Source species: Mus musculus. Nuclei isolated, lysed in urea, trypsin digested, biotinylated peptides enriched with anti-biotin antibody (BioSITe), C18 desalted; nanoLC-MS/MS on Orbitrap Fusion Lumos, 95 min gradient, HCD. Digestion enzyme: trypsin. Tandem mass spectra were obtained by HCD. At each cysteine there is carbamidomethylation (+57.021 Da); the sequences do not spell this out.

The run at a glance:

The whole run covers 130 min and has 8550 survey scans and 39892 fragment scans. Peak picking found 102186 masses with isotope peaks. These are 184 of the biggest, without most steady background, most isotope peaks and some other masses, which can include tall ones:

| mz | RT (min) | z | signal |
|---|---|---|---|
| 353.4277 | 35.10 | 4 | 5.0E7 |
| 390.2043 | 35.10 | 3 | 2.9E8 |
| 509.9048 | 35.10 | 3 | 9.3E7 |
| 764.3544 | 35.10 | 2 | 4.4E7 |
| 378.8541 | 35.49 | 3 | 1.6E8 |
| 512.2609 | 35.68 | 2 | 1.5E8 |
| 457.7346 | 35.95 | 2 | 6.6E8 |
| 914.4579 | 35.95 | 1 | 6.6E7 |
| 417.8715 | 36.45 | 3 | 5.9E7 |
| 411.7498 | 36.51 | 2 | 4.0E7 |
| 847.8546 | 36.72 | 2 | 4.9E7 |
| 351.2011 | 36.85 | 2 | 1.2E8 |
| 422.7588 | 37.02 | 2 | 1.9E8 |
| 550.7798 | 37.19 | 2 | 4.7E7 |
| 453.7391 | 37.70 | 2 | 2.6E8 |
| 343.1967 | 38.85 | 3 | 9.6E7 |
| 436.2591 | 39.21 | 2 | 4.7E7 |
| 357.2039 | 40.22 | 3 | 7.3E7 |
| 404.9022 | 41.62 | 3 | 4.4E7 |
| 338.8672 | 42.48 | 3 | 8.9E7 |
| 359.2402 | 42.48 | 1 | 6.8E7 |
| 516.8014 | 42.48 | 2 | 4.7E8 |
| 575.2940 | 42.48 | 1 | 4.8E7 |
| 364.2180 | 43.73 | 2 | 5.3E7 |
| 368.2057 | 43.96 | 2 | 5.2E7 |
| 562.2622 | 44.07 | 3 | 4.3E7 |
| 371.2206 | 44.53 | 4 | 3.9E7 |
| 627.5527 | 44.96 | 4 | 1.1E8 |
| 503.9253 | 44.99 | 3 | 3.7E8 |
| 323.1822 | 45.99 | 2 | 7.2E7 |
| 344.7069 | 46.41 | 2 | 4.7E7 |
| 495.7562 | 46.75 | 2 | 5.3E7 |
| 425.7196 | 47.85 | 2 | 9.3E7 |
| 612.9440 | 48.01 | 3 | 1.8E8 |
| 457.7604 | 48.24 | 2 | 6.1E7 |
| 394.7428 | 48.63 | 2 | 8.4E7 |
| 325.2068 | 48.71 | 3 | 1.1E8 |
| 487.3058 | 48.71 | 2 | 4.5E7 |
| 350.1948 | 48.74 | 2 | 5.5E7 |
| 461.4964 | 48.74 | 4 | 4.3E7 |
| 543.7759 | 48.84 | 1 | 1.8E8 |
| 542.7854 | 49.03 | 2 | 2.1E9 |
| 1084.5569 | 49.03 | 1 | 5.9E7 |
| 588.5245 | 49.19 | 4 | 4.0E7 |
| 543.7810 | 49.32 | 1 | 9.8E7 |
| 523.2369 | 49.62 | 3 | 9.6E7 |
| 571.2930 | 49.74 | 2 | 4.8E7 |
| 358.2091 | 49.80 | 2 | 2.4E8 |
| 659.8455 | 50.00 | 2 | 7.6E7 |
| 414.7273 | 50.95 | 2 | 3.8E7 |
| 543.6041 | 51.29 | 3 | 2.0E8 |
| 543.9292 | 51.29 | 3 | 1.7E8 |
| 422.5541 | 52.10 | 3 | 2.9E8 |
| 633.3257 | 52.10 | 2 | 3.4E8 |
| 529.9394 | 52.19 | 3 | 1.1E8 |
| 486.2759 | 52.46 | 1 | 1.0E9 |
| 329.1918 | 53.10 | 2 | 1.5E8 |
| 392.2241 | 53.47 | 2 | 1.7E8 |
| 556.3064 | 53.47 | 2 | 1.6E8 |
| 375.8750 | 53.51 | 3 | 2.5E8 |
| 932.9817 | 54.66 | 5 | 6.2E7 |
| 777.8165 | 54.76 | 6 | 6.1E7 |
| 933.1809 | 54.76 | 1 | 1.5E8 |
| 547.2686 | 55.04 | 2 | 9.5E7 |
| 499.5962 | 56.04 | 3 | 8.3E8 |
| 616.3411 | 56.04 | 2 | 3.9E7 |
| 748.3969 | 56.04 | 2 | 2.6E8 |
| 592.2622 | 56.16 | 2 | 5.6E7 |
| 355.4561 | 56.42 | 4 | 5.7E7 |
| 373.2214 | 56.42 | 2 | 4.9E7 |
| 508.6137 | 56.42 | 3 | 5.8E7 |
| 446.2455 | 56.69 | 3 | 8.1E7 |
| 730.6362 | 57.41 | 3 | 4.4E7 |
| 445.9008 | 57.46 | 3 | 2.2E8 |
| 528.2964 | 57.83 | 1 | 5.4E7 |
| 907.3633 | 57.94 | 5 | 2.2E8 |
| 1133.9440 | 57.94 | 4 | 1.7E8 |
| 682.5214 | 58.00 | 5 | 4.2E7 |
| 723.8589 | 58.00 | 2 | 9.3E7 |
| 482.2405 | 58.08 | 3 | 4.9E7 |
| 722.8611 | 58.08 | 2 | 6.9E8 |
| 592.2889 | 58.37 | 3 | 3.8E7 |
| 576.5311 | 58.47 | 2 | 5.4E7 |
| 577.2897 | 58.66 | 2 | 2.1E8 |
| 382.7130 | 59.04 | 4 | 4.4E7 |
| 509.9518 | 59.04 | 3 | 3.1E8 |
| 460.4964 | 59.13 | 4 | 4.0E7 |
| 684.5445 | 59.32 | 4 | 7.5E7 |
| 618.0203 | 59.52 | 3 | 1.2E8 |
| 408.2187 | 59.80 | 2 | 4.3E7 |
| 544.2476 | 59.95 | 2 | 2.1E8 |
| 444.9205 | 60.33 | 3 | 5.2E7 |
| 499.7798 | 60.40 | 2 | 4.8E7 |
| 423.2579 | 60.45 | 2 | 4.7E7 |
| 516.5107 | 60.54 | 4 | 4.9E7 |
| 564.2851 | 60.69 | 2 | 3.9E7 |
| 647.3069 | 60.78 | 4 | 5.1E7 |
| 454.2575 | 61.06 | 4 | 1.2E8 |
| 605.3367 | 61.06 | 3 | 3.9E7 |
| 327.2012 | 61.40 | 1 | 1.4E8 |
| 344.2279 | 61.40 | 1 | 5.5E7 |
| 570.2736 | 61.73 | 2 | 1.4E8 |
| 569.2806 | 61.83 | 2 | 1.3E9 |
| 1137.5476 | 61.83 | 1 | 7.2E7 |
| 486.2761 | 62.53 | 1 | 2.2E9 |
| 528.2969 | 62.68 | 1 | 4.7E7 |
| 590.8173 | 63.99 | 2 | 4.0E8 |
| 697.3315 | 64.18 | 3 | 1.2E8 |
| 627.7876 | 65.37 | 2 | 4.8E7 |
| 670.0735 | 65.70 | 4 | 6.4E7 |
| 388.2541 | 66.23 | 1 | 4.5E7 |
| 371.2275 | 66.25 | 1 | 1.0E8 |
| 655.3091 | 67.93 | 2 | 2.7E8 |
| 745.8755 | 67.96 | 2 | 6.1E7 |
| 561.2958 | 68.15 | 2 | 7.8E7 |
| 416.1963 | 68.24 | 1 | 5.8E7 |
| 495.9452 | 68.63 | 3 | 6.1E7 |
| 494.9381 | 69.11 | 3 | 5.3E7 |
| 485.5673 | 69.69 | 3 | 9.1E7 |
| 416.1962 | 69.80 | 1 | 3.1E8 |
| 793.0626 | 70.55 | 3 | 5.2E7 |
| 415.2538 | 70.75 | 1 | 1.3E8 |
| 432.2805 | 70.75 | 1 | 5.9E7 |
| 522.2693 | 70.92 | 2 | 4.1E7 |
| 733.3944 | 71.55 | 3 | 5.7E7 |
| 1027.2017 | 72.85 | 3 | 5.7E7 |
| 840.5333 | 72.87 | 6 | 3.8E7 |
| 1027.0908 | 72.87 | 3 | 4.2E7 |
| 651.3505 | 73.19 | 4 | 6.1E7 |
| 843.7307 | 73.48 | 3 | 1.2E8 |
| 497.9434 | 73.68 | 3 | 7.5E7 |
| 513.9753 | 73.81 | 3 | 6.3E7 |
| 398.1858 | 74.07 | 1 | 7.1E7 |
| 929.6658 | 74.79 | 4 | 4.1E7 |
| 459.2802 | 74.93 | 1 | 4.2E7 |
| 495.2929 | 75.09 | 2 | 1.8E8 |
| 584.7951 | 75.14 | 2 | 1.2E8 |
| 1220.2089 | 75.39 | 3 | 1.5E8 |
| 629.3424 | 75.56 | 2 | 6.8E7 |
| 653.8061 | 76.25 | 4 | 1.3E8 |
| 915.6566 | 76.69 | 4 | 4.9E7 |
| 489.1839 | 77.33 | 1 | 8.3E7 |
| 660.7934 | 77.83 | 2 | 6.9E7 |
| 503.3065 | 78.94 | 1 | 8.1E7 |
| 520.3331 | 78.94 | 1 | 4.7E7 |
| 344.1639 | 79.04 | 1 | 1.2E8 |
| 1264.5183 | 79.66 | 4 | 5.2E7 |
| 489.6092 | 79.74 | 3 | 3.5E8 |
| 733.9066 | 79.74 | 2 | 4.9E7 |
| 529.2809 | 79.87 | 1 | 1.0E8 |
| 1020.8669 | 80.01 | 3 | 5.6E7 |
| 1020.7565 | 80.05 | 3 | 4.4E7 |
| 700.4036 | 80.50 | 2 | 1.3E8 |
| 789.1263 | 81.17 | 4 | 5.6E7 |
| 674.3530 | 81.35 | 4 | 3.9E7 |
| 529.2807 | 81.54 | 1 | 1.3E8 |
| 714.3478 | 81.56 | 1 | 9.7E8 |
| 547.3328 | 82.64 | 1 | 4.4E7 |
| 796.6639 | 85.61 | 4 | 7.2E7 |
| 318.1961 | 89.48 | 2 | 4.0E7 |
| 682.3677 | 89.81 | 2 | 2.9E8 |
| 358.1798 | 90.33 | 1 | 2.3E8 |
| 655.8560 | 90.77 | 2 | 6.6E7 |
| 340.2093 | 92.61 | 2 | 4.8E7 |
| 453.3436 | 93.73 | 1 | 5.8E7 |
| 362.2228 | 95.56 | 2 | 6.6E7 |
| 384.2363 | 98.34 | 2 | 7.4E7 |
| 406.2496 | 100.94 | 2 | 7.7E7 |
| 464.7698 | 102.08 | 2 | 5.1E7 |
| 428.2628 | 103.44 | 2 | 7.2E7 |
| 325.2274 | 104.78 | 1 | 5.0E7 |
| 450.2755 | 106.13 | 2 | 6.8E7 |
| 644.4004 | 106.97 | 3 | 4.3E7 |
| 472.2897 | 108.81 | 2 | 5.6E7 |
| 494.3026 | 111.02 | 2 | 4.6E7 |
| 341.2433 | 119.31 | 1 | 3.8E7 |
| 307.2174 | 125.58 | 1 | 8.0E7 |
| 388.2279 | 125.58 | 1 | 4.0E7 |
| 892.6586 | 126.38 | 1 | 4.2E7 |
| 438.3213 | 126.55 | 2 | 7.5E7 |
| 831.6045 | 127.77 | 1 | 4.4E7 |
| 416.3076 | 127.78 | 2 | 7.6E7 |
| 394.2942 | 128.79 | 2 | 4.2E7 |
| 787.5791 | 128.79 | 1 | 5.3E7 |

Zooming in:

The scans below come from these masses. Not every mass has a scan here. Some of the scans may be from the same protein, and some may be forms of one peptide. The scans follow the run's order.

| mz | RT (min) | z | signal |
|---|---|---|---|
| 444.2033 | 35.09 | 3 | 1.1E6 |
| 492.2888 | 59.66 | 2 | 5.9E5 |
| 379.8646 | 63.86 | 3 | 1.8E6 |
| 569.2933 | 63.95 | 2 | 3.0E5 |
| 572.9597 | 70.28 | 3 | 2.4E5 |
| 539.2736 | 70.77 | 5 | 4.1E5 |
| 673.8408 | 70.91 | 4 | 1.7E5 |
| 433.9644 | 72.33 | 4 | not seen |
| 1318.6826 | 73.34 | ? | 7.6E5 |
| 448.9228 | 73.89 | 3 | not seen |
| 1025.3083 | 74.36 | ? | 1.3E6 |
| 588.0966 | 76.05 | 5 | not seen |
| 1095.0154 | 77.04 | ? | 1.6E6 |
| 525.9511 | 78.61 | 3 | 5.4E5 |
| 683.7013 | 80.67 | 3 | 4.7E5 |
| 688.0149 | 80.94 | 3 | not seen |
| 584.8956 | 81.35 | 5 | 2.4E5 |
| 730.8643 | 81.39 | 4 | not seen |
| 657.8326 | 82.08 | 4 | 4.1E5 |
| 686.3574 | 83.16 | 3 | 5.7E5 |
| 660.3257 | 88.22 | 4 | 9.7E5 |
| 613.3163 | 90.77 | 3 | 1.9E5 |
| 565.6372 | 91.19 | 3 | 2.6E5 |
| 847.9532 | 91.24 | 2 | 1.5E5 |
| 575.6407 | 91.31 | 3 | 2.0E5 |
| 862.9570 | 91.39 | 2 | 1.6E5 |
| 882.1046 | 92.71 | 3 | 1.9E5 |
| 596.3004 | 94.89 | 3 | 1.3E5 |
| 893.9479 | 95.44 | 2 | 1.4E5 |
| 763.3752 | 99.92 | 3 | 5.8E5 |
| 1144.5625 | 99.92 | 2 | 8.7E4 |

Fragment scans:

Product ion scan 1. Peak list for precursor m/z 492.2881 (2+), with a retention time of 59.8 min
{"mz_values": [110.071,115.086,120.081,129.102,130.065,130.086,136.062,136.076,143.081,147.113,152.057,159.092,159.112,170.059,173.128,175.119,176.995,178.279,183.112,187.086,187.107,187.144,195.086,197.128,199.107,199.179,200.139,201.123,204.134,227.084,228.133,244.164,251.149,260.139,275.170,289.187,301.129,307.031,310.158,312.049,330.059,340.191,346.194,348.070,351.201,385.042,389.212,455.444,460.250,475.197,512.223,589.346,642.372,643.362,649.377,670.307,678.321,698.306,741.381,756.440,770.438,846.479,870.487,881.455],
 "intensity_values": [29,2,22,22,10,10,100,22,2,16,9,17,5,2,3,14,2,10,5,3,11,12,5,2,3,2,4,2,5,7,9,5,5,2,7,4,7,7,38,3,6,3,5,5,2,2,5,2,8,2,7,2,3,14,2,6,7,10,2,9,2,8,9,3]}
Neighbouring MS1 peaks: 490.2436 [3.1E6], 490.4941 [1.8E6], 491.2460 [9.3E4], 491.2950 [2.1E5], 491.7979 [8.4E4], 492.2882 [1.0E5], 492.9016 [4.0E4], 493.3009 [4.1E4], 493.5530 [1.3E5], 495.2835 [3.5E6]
Identified fragments: 129.102: y1-H2O, 130.086: y1-NH3, 147.113: y1, 200.139: a2, 201.123: y2-NH3, 228.133: b2, 289.187: y3, 643.362: y4, 756.440: y5, 870.487: y6
Suggested sequence: LNIK[Biotin]AAK
Confidence in the match: about even, 40%

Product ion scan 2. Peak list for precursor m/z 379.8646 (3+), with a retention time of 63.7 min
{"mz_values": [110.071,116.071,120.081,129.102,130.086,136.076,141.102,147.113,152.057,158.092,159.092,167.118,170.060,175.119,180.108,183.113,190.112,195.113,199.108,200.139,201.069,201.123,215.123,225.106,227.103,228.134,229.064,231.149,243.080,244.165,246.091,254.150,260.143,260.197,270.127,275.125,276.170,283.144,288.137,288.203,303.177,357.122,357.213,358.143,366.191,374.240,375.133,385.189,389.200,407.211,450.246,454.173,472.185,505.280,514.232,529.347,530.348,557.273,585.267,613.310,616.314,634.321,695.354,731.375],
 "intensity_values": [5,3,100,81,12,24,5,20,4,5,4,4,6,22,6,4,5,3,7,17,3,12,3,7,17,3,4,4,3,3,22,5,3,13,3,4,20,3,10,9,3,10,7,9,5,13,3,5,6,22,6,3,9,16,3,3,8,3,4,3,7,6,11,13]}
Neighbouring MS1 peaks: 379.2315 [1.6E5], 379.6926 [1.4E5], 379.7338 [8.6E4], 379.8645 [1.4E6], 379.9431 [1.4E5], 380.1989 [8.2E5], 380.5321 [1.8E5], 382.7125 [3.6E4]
Identified fragments: 120.081: imm F, 129.102: y1-H2O, 130.086: y1-NH3, 147.113: y1, 260.197: y2, 276.170: b2, 357.122: int(EMN-H2O), 357.213: y3-NH3, 358.143: int(MPE), 366.191: y6++, 374.240: y3, 375.133: int(EMN), 389.200: b3-H2O, 407.211: b3, 472.185: int(PEMN), 505.280: y4, 585.267: int(PEMNI), 616.314: y5-H2O, 634.321: y5, 731.375: y6
Suggested sequence: FKMPEMNIK
Confidence in the match: almost certain, 99%

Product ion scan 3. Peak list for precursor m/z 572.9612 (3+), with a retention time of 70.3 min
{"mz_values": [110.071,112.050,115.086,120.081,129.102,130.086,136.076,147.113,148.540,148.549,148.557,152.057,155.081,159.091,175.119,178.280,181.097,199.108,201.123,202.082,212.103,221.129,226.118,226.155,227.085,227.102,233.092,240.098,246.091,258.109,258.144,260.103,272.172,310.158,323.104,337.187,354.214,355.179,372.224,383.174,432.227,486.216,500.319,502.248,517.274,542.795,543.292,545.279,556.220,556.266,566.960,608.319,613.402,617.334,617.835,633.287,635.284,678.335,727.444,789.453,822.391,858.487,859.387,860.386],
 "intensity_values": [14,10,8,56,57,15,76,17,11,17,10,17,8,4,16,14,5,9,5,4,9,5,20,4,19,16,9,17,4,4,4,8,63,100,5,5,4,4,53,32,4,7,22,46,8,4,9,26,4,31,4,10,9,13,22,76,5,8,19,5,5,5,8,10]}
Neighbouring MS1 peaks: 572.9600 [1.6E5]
Identified fragments: 120.081: imm F, 129.102: y1-H2O, 130.086: y1-NH3, 147.113: y1, 258.144: y2-NH3, 354.214: y3-H2O, 372.224: y3, 500.319: y4, 502.248: b2, 542.795: y9++, 566.960: parent-H2O+++, 608.319: y10++, 613.402: y5, 633.287: b3, 727.444: y6, 858.487: y7, 859.387: b5
Suggested sequence: FK[Biotin]MPEMNIKPQK
Confidence in the match: highly likely, 85%

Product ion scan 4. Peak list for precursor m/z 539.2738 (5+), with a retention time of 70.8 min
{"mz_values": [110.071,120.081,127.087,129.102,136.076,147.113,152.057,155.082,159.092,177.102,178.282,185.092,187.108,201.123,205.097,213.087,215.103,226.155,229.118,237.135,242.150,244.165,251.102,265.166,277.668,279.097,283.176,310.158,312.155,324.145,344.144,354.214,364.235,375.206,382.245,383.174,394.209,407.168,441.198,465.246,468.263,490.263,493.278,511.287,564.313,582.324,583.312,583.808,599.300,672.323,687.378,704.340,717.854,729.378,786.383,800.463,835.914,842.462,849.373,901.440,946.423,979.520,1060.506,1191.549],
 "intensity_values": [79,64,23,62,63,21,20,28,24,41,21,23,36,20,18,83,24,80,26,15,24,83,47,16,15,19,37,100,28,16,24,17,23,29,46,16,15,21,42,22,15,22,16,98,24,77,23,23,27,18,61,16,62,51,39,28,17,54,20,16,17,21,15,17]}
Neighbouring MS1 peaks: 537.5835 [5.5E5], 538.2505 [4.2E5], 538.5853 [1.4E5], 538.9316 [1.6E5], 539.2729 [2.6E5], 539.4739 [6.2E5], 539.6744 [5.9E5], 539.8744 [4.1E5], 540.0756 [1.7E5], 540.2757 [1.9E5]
Identified fragments: 110.071: imm H, 127.087: a2, 129.102: y1-H2O, 147.113: y1, 155.082: b2, 159.092: imm W, 185.092: int(PD-CO), 187.108: int(DV-CO), 201.123: int(VE-CO), 213.087: int(PD), 215.103: int(DV), 226.155: y2-H2O, 229.118: int(VE), 237.135: int(VH), 244.165: y2, 265.166: b3-H2O, 283.176: b3, 312.155: int(PDV), 324.145: int(WH), 344.144: int(DVE), 364.235: b4-H2O, 375.206: y3, 382.245: b4, 407.168: int(HGPD), 441.198: int(PDVE), 465.246: int(VEVH), 468.263: int(LK[Biotin]), 490.263: y6++, 493.278: b5-H2O, 511.287: b5, 564.313: b6-H2O, 582.324: b6, 599.300: int(LK[Biotin]M), 704.340: y16+++, 717.854: y10++, 729.378: y4, 786.383: y11++, 835.914: y12++, 842.462: y5, 979.520: y6
Suggested sequence: GPKVEAPDVEVHGPDWHLK[Biotin]MPK
Confidence in the match: highly likely, 90%

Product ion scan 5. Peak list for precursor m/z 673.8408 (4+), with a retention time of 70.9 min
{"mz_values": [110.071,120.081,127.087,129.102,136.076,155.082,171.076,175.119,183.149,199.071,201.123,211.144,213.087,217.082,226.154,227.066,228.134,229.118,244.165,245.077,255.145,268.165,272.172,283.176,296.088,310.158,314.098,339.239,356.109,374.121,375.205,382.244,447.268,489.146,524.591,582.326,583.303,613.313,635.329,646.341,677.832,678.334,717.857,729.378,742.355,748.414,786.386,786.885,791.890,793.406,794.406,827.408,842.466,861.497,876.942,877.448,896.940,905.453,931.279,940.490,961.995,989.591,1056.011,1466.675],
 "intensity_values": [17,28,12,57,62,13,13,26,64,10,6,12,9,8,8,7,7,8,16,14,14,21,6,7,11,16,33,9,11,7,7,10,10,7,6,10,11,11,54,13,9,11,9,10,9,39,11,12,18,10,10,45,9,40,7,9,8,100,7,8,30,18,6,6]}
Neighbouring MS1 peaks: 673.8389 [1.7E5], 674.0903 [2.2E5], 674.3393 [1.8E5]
The same neutral mass as scan 4, at another charge and at about the same time. The peaks in common include scan 4's b4, b6, y2, y3, y4, y5, y10++ and y11++.
Identified fragments: 110.071: imm H, 127.087: a2, 129.102: y1-H2O, 155.082: b2, 226.154: y2-H2O, 244.165: y2, 283.176: b3, 375.205: y3, 382.244: b4, 524.591: y11+++, 582.326: b6, 583.303: y7++, 717.857: y10++, 729.378: y4, 786.386: y11++, 786.885: y11++ 13C, 794.406: b8, 827.408: y12-NH3++, 842.466: y5, 1056.011: y16++
Suggested sequence: GPKVEAPDVEVHGPDWHLK[Biotin]MPK
Confidence in the match: highly likely, 90%

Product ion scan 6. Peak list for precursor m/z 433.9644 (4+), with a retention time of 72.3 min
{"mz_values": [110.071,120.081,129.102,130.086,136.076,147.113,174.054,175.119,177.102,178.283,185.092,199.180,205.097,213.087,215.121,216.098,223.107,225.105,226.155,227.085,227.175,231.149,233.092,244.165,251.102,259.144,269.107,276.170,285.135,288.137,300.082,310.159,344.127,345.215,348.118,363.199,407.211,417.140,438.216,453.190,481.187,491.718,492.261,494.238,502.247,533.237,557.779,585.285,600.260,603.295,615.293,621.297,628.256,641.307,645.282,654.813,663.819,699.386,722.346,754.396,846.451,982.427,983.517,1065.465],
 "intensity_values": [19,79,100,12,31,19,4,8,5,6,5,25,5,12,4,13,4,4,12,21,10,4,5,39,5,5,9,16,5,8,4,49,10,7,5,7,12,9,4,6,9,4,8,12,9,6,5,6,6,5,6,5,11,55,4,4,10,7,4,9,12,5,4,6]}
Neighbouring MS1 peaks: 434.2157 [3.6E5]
Identified fragments: 110.071: imm H, 120.081: imm F, 129.102: y1-H2O, 130.086: y1-NH3, 147.113: y1, 226.155: y2-H2O, 244.165: y2, 259.144: b2-NH3, 276.170: b2, 344.127: int(MPD), 345.215: y3, 407.211: b3, 481.187: int(PDMH), 492.261: y6++, 557.779: y7++, 585.285: int(FK[Biotin]T-H2O), 603.295: int(FK[Biotin]T), 615.293: y8++, 628.256: int(PDMHF), 654.813: y9-H2O++, 663.819: y9++, 699.386: y4, 846.451: y5, 982.427: int(PDMHFK[Biotin]), 983.517: y6
Suggested sequence: FKMPDMHFK[Biotin]TPK
Confidence in the match: highly likely, 90%

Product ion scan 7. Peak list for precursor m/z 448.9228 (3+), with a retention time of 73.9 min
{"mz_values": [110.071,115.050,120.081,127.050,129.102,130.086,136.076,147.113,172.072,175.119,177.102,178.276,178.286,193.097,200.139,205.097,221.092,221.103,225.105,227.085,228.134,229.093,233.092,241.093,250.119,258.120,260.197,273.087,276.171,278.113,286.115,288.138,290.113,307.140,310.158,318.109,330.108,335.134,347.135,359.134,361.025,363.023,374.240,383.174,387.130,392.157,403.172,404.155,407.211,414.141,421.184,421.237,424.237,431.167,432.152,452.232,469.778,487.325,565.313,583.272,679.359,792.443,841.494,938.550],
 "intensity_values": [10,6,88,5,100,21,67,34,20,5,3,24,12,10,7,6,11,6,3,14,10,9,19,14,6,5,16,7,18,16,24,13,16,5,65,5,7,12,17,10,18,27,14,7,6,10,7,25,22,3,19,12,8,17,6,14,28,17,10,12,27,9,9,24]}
Identified fragments: 120.081: imm F, 129.102: y1-H2O, 130.086: y1-NH3, 147.113: y1, 260.197: y2, 276.171: b2, 374.240: y3, 407.211: b3, 469.778: y6++, 487.325: y4, 565.313: int(PK[Biotin]L), 583.272: int(MPK[Biotin]), 679.359: int(PK[Biotin]LN), 792.443: int(PK[Biotin]LNI), 841.494: y5, 938.550: y6
Suggested sequence: FKMPK[Biotin]LNIK
Confidence in the match: highly likely, 90%

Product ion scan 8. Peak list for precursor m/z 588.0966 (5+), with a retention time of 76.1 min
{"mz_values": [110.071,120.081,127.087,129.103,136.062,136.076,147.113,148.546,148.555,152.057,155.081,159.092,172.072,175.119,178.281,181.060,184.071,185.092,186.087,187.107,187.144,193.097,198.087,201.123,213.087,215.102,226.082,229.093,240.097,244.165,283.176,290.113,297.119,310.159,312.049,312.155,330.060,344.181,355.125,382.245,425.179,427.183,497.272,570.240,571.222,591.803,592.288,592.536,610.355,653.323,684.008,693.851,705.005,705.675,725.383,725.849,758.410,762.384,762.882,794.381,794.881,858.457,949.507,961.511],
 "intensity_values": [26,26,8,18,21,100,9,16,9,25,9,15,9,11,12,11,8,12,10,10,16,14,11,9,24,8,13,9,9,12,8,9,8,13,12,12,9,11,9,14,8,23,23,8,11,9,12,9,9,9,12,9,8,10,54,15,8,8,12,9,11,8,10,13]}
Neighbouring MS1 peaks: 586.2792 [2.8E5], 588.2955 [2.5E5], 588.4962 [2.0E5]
Identified fragments: 110.071: imm H, 127.087: a2, 129.103: y1-H2O, 147.113: y1, 155.081: b2, 159.092: imm W, 244.165: y2, 283.176: b3, 312.155: int(DVP), 382.245: b4, 427.183: int(DVPD), 497.272: b5, 610.355: b6, 693.851: y10-CH4SO++, 705.005: y16+++, 725.383: b7, 725.849: y10++, 762.384: y11-CH4SO++, 762.882: y11-CH4SO++ 13C, 794.381: y11++, 794.881: y11++ 13C, 858.457: y5
Suggested sequence: GPKVDIDVPDVDVHGPDWHLK[Biotin]M[Oxidation]PK
Confidence in the match: highly likely, 85%

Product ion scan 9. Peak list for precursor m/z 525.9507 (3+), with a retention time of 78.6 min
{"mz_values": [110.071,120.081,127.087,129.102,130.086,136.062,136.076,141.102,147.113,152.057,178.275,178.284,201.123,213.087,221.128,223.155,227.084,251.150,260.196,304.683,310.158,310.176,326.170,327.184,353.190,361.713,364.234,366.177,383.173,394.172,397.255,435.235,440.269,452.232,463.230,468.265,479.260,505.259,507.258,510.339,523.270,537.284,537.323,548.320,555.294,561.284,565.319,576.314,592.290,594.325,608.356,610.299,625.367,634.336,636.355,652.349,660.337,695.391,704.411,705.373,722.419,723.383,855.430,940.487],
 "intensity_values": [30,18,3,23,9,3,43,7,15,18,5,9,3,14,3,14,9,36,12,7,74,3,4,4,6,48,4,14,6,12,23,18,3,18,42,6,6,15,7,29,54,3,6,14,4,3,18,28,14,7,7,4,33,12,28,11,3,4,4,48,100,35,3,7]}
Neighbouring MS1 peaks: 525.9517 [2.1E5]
Identified fragments: 110.071: imm H, 129.102: y1-H2O, 130.086: y1-NH3, 141.102: a2, 147.113: y1, 201.123: int(IS), 213.087: int(PD), 223.155: int(LH-CO), 251.150: int(LH), 260.196: y2, 326.170: int(PDL), 353.190: b5-H2O++, 361.713: y6++, 364.234: int(LHL), 366.177: int(DLH), 397.255: y3, 440.269: int(K[Biotin]I-CO), 452.232: int(PK[Biotin]), 463.230: int(PDLH), 468.265: int(K[Biotin]I), 479.260: int(DLHL), 505.259: b3-H2O, 510.339: y4, 523.270: b3, 537.284: int(K[Biotin]IS-H2O), 555.294: int(K[Biotin]IS), 565.319: int(PK[Biotin]I), 576.314: int(PDLHL), 608.356: a4, 625.367: y5, 636.355: b4, 652.349: int(PK[Biotin]IS), 695.391: a5, 704.411: y6-H2O, 705.373: b5-H2O, 722.419: y6, 723.383: b5, 940.487: y8
Suggested sequence: APK[Biotin]ISMPDLHLK
Confidence in the match: more likely than not, 70%

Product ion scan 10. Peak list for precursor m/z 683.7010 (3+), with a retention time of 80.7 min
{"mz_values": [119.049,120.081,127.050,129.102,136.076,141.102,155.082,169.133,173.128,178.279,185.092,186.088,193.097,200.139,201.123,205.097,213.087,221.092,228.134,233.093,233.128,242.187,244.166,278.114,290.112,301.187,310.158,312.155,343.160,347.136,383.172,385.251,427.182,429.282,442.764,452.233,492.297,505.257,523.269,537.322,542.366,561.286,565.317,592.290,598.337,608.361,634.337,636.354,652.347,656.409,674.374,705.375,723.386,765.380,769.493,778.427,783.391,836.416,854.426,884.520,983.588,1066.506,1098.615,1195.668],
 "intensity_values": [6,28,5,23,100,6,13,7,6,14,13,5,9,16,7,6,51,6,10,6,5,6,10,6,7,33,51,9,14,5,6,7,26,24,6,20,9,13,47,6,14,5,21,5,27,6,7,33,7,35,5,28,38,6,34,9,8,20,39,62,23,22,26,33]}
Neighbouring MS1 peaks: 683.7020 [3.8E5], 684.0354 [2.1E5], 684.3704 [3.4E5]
Identified fragments: no ion series assigned
Suggested sequence: unassigned

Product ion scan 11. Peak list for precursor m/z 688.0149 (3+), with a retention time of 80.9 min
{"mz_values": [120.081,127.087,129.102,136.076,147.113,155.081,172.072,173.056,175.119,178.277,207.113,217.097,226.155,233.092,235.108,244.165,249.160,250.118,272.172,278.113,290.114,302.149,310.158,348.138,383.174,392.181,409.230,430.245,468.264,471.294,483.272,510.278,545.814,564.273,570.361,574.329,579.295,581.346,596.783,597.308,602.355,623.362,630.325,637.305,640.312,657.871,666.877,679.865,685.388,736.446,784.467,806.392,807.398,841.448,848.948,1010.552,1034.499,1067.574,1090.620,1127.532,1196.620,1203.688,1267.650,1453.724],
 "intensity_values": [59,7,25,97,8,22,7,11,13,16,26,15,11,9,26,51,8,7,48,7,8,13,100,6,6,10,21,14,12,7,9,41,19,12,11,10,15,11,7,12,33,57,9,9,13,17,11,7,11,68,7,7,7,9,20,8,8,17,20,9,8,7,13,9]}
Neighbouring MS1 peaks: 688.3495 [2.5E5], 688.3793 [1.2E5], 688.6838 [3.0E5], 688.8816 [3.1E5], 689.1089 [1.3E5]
Identified fragments: 120.081: imm F, 129.102: y1-H2O, 147.113: y1, 207.113: a2, 217.097: b2-H2O, 226.155: y2-H2O, 235.108: b2, 244.165: y2, 302.149: int(PGF), 348.138: b3-H2O, 430.245: int(PGFK), 471.294: y4, 570.361: y5, 630.325: int(PGFKAE), 685.388: y6, 848.948: y16++, 1010.552: y9, 1067.574: y10, 1196.620: y11, 1267.650: y12
Suggested sequence: FSMPGFKAEGPEVDVNLPK
Confidence in the match: almost certain, 99%

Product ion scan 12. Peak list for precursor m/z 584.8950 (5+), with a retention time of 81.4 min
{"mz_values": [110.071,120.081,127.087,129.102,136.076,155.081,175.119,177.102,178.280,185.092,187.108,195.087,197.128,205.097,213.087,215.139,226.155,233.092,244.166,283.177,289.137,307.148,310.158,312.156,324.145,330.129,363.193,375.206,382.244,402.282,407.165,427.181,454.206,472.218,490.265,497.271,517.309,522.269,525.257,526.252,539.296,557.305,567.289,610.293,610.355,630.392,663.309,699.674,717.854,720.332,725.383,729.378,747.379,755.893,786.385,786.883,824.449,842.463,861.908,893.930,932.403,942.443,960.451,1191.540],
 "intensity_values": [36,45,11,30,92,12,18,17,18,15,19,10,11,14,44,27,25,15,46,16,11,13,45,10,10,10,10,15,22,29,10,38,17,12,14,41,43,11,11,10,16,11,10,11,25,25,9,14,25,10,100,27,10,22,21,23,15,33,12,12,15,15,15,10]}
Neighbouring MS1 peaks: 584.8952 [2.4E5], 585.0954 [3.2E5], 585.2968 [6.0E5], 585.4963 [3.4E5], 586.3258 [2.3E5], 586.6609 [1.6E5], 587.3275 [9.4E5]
Against scan 8, this peptide measures about 16.01 Da lighter. Shared peaks include that scan's b2, b3, b4, b5, b6, b7 and y2. Moved by the same mass, divided by the ion's charge: scan 8's y5 to 842.463, y10++ to 717.854, y11++ to 786.385, y16+++ to 699.674.
Identified fragments: 110.071: imm H, 127.087: a2, 129.102: y1-H2O, 155.081: b2, 226.155: y2-H2O, 244.166: y2, 283.177: b3, 312.156: int(DVP), 330.129: int(DVD), 363.193: b7++, 375.206: y3, 382.244: b4, 407.165: int(HGPD), 427.181: int(DVPD), 490.265: y6++, 497.271: b5, 526.252: int(PDVDV), 610.355: b6, 663.309: int(PDVDVH), 699.674: y16+++, 717.854: y10++, 725.383: b7, 729.378: y4, 786.385: y11++, 786.883: y11++ 13C, 824.449: b8, 842.463: y5
Suggested sequence: GPKVDIDVPDVDVHGPDWHLK[Biotin]MPK
Confidence in the match: highly likely, 90%

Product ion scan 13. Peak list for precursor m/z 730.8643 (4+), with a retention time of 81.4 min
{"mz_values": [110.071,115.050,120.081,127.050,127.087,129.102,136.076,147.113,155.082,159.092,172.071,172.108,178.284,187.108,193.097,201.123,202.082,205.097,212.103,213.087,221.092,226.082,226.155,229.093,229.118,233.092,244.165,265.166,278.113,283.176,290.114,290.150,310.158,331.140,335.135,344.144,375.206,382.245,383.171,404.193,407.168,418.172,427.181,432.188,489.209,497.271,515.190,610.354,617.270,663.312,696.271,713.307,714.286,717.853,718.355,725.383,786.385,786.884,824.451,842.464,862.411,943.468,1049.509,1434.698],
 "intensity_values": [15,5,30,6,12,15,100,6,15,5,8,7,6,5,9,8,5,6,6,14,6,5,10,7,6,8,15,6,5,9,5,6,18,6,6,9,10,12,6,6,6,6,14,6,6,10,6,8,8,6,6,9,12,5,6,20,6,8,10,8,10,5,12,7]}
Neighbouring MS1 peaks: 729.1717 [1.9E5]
The same neutral mass as scan 12, at another charge and at about the same time. Shared peaks include that scan's b6, b7, b8, y2, y3, y5, y10++ and y11++.
Identified fragments: 110.071: imm H, 127.087: a2, 129.102: y1-H2O, 147.113: y1, 155.082: b2, 159.092: imm W, 226.155: y2-H2O, 244.165: y2, 265.166: b3-H2O, 283.176: b3, 344.144: int(DID), 375.206: y3, 382.245: b4, 407.168: int(HGPD), 427.181: int(DVPD), 497.271: b5, 610.354: b6, 663.312: int(PDVDVH), 717.853: y10++, 718.355: y10++ 13C, 725.383: b7, 786.385: y11++, 786.884: y11++ 13C, 824.451: b8, 842.464: y5, 1434.698: y10
Suggested sequence: GPKVDIDVPDVDVHGPDWHLK[Biotin]MPK
Confidence in the match: highly likely, 85%

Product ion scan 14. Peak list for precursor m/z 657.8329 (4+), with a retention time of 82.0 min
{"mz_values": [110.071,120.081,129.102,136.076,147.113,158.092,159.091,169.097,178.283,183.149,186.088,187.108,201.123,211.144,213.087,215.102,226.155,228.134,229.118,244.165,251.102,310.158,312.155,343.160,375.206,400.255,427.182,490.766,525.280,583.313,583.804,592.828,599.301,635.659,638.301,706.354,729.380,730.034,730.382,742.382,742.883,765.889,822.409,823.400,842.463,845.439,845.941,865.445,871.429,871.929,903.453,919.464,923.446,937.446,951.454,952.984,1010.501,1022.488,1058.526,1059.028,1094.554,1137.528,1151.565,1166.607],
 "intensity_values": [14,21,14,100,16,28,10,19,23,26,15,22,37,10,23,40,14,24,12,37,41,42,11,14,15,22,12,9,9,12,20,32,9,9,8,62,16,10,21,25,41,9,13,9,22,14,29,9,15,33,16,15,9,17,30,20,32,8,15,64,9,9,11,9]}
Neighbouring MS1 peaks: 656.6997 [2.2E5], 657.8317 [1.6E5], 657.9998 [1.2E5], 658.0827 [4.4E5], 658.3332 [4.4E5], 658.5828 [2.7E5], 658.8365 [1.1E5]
Identified fragments: 110.071: imm H, 129.102: y1-H2O, 147.113: y1, 159.091: imm W, 187.108: a2, 215.102: b2, 226.155: y2-H2O, 244.165: y2, 375.206: y3, 729.380: y4, 842.463: y5, 845.439: y12++, 1058.526: y16++
Suggested sequence: VDINAPDVDVRGPDWHLK[Biotin]MPK
Confidence in the match: about even, 40%

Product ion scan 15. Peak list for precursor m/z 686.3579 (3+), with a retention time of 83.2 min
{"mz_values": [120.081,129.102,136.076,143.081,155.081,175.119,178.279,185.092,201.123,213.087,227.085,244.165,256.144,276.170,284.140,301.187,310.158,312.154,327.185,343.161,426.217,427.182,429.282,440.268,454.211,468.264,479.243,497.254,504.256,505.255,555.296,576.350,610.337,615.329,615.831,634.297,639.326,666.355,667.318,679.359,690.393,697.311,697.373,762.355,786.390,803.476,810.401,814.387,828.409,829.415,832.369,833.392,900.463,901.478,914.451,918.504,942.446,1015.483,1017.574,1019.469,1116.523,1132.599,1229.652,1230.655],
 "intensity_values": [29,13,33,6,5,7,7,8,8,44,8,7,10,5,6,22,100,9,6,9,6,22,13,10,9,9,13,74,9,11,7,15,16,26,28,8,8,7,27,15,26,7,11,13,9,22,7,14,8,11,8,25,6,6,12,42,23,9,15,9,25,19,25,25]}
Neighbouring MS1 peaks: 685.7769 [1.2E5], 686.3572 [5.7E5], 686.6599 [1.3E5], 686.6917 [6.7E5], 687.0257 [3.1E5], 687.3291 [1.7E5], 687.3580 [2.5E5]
Identified fragments: 120.081: imm F, 129.102: y1-H2O, 143.081: b2, 244.165: y2, 301.187: y3, 312.154: int(PDV), 343.161: int(DLN), 427.182: int(PDVD), 429.282: y4, 479.243: b3-H2O, 497.254: b3, 555.296: int(K[Biotin]IS), 576.350: y5, 610.337: b4, 615.329: y11++, 615.831: y11++ 13C, 679.359: b5-H2O, 690.393: y6, 697.373: b5, 803.476: y7, 810.401: b6-H2O, 828.409: b6, 901.478: y8-NH3, 918.504: y8, 1017.574: y9, 1132.599: y10, 1229.652: y11, 1230.655: y11 13C
Suggested sequence: AAK[Biotin]ISMPDVDLNFKGPK
Confidence in the match: highly likely, 90%

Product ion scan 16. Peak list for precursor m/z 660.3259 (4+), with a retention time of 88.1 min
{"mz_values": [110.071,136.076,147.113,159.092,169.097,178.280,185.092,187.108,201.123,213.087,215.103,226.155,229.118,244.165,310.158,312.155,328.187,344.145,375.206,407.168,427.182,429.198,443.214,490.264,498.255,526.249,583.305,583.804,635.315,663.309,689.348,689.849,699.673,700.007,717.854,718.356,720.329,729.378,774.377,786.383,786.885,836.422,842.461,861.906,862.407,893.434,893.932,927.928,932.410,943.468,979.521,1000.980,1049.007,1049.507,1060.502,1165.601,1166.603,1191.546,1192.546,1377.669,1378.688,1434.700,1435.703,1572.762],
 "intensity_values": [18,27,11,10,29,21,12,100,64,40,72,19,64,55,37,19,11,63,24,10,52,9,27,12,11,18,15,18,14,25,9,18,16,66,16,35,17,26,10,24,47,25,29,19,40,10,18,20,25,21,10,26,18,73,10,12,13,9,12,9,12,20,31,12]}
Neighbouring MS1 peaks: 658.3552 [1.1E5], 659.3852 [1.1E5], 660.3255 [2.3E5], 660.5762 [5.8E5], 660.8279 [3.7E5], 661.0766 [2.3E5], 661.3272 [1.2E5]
Against scan 13, the neutral mass is about 282.15 Da lighter. Recurring here: that scan's y1, y2, y3, y5, y10, y10++ and y11++.
Identified fragments: 110.071: imm H, 147.113: y1, 159.092: imm W, 187.108: a2, 215.103: b2, 226.155: y2-H2O, 244.165: y2, 312.155: int(DVP), 328.187: b3, 344.145: int(DID), 375.206: y3, 407.168: int(HGPD), 427.182: int(DVPD), 429.198: int(DVDV), 443.214: b4, 490.264: y6++, 526.249: int(PDVDV), 583.305: y7++, 583.804: y7++ 13C, 663.309: int(PDVDVH), 689.348: y9++, 699.673: y16+++, 717.854: y10++, 729.378: y4, 786.383: y11++, 842.461: y5, 893.434: y13++, 893.932: y13++ 13C, 979.521: y6, 1049.007: y16++, 1049.507: b10-H2O, 1165.601: y7, 1166.603: y7 13C, 1377.669: y9, 1434.700: y10, 1435.703: y10 13C
Suggested sequence: VDIDVPDVDVHGPDWHLK[Biotin]MPK
Confidence in the match: highly likely, 90%

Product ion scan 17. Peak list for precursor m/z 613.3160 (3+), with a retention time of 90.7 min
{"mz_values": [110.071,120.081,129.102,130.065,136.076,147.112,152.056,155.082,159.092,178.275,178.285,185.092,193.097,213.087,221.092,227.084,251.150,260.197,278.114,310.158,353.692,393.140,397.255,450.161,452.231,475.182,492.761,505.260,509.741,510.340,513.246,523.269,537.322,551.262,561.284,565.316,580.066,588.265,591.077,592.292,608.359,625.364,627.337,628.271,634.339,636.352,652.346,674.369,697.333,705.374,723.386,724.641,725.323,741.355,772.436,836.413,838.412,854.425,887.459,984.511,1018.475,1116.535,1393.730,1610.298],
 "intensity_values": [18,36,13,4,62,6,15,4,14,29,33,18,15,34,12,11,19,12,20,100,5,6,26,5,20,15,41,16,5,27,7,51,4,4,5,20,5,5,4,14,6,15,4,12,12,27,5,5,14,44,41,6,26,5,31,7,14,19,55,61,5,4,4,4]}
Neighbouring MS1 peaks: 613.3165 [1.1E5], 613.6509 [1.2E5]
Identified fragments: 110.071: imm H, 120.081: imm F, 129.102: y1-H2O, 147.112: y1, 185.092: int(PD-CO), 213.087: int(PD), 251.150: int(LH), 260.197: y2, 397.255: y3, 452.231: int(PK[Biotin]), 475.182: int(PDFD), 492.761: y8++, 505.260: b3-H2O, 510.340: y4, 513.246: int(FDLH), 523.269: b3, 565.316: int(PK[Biotin]I), 588.265: int(PDFDL), 608.359: a4, 625.364: y5, 636.352: b4, 652.346: int(PK[Biotin]IS), 705.374: b5-H2O, 723.386: b5, 725.323: int(PDFDLH), 772.436: y6, 836.413: b6-H2O, 854.425: b6, 887.459: y7, 984.511: y8
Suggested sequence: APK[Biotin]ISMPDFDLHLK
Confidence in the match: about even, 55%

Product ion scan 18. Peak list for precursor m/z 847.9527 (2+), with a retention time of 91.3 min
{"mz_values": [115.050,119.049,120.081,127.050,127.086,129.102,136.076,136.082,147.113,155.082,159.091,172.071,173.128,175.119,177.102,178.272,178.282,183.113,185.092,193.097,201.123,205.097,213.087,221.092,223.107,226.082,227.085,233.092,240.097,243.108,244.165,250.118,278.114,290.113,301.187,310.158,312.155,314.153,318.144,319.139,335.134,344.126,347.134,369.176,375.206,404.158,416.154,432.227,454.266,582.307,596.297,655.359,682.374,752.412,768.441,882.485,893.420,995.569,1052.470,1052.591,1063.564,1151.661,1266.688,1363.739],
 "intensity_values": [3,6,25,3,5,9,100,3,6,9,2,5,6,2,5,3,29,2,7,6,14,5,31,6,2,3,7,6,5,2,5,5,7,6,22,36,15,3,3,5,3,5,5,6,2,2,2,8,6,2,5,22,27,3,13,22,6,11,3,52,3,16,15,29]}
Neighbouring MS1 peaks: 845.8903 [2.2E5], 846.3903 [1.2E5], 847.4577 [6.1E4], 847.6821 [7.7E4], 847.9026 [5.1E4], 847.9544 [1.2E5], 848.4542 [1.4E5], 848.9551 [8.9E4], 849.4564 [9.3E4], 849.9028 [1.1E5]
Identified fragments: 129.102: y1-H2O, 147.113: y1, 173.128: a2, 183.113: b2-H2O, 201.123: b2, 244.165: y2, 301.187: y3, 312.155: int(PDV), 314.153: b3-H2O, 344.126: int(MPD), 369.176: int(PDVG), 582.307: int(NLK[Biotin]), 655.359: y4, 682.374: y11++, 768.441: y5, 882.485: y6, 995.569: y7, 1052.591: y8, 1151.661: y9, 1266.688: y10, 1363.739: y11
Suggested sequence: ISMPDVGLNLK[Biotin]GPK
Confidence in the match: highly likely, 90%

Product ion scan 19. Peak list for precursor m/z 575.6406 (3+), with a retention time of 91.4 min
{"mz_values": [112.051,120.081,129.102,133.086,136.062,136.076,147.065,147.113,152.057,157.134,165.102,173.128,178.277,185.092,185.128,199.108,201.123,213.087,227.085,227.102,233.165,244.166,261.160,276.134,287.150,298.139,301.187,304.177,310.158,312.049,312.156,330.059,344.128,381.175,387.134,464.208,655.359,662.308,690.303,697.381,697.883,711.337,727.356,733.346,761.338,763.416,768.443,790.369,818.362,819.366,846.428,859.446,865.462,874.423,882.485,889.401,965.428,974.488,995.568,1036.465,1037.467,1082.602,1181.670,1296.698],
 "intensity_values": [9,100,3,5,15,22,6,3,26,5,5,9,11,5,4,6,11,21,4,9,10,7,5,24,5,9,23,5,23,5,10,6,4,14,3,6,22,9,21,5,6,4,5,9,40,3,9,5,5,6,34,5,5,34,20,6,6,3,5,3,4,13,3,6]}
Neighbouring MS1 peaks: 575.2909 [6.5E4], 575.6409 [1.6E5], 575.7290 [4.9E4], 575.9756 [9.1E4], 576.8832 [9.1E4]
Identified fragments: 129.102: y1-H2O, 147.113: y1, 173.128: a2, 201.123: b2, 244.166: y2, 301.187: y3, 655.359: y4, 697.381: y11++, 697.883: y11++ 13C, 768.443: y5, 865.462: y6-NH3, 882.485: y6, 995.568: y7, 1082.602: y8, 1181.670: y9, 1296.698: y10
Suggested sequence: ISMPDVSLNLK[Biotin]GPK
Confidence in the match: highly likely, 90%

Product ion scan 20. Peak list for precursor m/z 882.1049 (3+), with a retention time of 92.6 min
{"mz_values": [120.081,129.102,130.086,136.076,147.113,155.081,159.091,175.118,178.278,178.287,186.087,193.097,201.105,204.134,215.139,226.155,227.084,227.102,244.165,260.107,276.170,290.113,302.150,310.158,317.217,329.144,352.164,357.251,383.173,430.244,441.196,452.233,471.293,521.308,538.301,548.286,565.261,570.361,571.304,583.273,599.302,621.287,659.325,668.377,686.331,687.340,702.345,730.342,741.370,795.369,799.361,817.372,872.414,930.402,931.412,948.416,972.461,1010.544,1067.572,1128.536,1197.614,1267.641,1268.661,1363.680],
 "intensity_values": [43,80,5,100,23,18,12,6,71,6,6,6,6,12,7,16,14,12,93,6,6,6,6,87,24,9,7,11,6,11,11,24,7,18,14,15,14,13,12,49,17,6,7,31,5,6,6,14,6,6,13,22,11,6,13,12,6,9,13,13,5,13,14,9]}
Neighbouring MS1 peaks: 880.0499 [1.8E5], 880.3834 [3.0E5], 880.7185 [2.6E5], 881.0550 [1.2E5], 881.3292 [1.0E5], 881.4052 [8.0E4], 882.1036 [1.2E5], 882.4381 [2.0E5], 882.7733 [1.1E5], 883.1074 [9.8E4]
Relative to scan 11, the neutral mass is about 582.27 Da heavier. Shared peaks include that scan's y1, y2, y4, y5, y9, y10 and y12. Moved by the same mass: that scan's b2 to 817.372 (b5 here).
Identified fragments: 120.081: imm F, 129.102: y1-H2O, 130.086: y1-NH3, 147.113: y1, 201.105: a2, 226.155: y2-H2O, 244.165: y2, 302.150: int(PGF), 329.144: int(DVN), 357.251: y3, 430.244: int(PGFK), 441.196: int(PEVD), 471.293: y4, 565.261: b3-H2O, 570.361: y5, 583.273: b3, 599.302: int(PK[Biotin]F), 686.331: int(PK[Biotin]FS), 702.345: a4, 730.342: b4, 799.361: b5-H2O, 817.372: b5, 930.402: b6-H2O, 948.416: b6, 1010.544: y9, 1067.572: y10, 1267.641: y12
Suggested sequence: MPK[Biotin]FSMPGFKAEGPEVDVNLPK
Confidence in the match: more likely than not, 80%

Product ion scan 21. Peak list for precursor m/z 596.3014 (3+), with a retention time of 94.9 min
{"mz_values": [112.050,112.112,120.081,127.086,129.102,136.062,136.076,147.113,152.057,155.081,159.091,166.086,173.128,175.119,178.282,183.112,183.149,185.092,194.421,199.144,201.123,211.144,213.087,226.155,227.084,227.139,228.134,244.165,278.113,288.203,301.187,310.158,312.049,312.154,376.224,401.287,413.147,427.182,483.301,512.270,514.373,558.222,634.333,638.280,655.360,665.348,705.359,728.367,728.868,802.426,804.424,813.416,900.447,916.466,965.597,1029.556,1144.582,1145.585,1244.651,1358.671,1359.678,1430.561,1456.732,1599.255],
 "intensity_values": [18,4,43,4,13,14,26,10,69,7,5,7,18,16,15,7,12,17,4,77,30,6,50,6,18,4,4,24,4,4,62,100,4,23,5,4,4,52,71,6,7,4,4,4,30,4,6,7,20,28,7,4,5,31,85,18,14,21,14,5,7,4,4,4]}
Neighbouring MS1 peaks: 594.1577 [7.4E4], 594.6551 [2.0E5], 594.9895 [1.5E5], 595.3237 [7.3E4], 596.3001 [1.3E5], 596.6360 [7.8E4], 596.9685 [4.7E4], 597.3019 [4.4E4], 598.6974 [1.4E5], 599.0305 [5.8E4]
Identified fragments: 120.081: imm F, 129.102: y1-H2O, 147.113: y1, 173.128: a2, 183.112: b2-H2O, 201.123: b2, 226.155: y2-H2O, 227.139: y2-NH3, 244.165: y2, 301.187: y3, 312.154: int(PDV), 427.182: int(PDVD), 655.360: y4, 728.367: y11++, 802.426: y5, 916.466: y6, 1029.556: y7, 1144.582: y8, 1358.671: y10, 1359.678: y10 13C
Suggested sequence: ISMPDVDLNFK[Biotin]GPK
Confidence in the match: highly likely, 90%

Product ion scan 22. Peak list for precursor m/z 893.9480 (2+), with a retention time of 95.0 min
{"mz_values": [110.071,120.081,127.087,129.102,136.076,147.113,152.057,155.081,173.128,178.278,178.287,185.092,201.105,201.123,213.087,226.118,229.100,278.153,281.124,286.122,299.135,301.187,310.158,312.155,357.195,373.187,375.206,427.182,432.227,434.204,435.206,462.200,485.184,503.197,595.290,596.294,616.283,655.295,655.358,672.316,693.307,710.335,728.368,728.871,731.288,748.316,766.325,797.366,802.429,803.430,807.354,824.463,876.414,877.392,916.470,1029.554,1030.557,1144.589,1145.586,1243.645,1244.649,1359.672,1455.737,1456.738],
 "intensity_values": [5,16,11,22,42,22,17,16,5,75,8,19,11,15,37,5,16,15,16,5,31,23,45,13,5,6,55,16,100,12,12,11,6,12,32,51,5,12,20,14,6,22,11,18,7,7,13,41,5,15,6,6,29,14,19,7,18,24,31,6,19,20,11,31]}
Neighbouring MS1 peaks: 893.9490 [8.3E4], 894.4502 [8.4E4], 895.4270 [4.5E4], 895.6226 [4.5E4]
Identified fragments: 120.081: imm F, 129.102: y1-H2O, 147.113: y1, 173.128: a2, 201.123: b2, 301.187: y3, 655.358: y4, 728.368: y11++, 728.871: y11++ 13C, 802.429: y5, 916.470: y6, 1029.554: y7, 1144.589: y8, 1145.586: y8 13C, 1243.645: y9, 1455.737: y11
Suggested sequence: ISMPDVDLNFK[Biotin]GPK
Confidence in the match: about even, 40%

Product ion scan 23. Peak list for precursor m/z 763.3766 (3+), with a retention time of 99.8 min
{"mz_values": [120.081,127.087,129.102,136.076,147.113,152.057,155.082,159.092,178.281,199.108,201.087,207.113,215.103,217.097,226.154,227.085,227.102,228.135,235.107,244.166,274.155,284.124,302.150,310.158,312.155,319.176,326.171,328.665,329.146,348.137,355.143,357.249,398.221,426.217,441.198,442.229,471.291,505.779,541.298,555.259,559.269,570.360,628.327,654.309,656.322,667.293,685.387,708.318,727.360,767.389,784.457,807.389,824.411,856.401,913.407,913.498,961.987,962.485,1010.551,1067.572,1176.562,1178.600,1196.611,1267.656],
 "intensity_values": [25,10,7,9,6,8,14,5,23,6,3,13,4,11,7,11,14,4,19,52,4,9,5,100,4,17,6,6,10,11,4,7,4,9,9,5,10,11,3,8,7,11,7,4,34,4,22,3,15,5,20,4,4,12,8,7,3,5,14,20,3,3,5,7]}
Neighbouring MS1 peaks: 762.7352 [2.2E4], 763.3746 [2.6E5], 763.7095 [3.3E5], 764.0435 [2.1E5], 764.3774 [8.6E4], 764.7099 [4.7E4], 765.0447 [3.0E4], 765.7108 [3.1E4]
Compared with scan 11, the neutral mass is about 226.09 Da heavier. Recurring here: that scan's y2, y4, y5, y6, y9, y10, y11 and y12. Moved by the same mass, divided by the ion's charge: scan 11's y16++ to 961.987.
Identified fragments: 120.081: imm F, 129.102: y1-H2O, 147.113: y1, 207.113: a2, 217.097: b2-H2O, 226.154: y2-H2O, 235.107: b2, 244.166: y2, 284.124: int(EGP), 302.150: int(PGF), 326.171: int(PEV), 329.146: int(DVN), 348.137: b3-H2O, 357.249: y3, 441.198: int(PEVD), 442.229: int(DVNL), 471.291: y4, 505.779: y9++, 555.259: int(K[Biotin]AE), 559.269: int(GFK[Biotin]), 570.360: y5, 654.309: int(PEVDVN), 656.322: int(PGFK[Biotin]), 667.293: b6, 685.387: y6, 727.360: int(PGFK[Biotin]A), 784.457: y7, 856.401: int(PGFK[Biotin]AE), 913.498: y8, 961.987: y16++, 962.485: y16++ 13C, 1010.551: y9, 1067.572: y10, 1178.600: y11-H2O, 1196.611: y11, 1267.656: y12
Suggested sequence: FSMPGFK[Biotin]AEGPEVDVNLPK
Confidence in the match: highly likely, 90%

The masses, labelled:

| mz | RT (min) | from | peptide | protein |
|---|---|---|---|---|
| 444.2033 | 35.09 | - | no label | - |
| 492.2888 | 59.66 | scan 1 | LNIK[Biotin]AAK (only a guess) | Ahnak, if the peptide is right |
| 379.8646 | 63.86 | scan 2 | FKMPEMNIK | Ahnak |
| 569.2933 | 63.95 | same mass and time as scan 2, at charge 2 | FKMPEMNIK | Ahnak |
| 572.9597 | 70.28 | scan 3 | FK[Biotin]MPEMNIKPQK | Ahnak |
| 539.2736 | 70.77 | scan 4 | GPKVEAPDVEVHGPDWHLK[Biotin]MPK | Ahnak |
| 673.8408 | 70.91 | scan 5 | GPKVEAPDVEVHGPDWHLK[Biotin]MPK | Ahnak |
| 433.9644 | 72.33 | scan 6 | FKMPDMHFK[Biotin]TPK | Ahnak |
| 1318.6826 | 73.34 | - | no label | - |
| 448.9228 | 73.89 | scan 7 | FKMPK[Biotin]LNIK | Ahnak |
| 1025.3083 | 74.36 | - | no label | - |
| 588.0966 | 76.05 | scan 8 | GPKVDIDVPDVDVHGPDWHLK[Biotin]M[Oxidation]PK | Ahnak |
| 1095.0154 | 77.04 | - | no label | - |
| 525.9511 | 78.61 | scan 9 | APK[Biotin]ISMPDLHLK (uncertain) | Ahnak, if the peptide is right |
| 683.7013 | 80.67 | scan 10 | no label | - |
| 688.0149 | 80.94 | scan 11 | FSMPGFKAEGPEVDVNLPK | Ahnak |
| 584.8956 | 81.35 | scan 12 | GPKVDIDVPDVDVHGPDWHLK[Biotin]MPK | Ahnak |
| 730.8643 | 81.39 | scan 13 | GPKVDIDVPDVDVHGPDWHLK[Biotin]MPK | Ahnak |
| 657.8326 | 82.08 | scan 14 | VDINAPDVDVRGPDWHLK[Biotin]MPK (only a guess) | Ahnak, if the peptide is right |
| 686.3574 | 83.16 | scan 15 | AAK[Biotin]ISMPDVDLNFKGPK | Ahnak |
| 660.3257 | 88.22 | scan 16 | VDIDVPDVDVHGPDWHLK[Biotin]MPK | Ahnak |
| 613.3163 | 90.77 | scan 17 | APK[Biotin]ISMPDFDLHLK (uncertain) | Ahnak, if the peptide is right |
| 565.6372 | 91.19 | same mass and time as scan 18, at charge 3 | ISMPDVGLNLK[Biotin]GPK | Ahnak |
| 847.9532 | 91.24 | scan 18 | ISMPDVGLNLK[Biotin]GPK | Ahnak |
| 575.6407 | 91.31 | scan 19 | ISMPDVSLNLK[Biotin]GPK | Ahnak |
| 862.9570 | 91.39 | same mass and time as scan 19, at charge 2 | ISMPDVSLNLK[Biotin]GPK | Ahnak |
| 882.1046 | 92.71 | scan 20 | MPK[Biotin]FSMPGFKAEGPEVDVNLPK (uncertain) | Ahnak, if the peptide is right |
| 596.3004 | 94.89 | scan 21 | ISMPDVDLNFK[Biotin]GPK | Ahnak |
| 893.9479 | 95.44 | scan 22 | ISMPDVDLNFK[Biotin]GPK (only a guess) | Ahnak, if the peptide is right |
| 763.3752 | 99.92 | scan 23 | FSMPGFK[Biotin]AEGPEVDVNLPK | Ahnak |
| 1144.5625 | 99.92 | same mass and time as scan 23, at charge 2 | FSMPGFK[Biotin]AEGPEVDVNLPK | Ahnak |

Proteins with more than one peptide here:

- Scans 2, 3, 4, 5, 6, 7, 8, 11, 12, 13, 15, 16, 18, 19, 21 and 23: 12 peptides of AHNAK nucleoprotein (Ahnak, E9Q616). These scans cover residues 1308-1316, 1385-1403, 1560-1585, 1610-1631, 1698-1711, 1753-1764, 1881-1906 and 2603-2626 of its 5656 residues. Scans 1, 9, 14, 17, 20 and 22 may belong here too.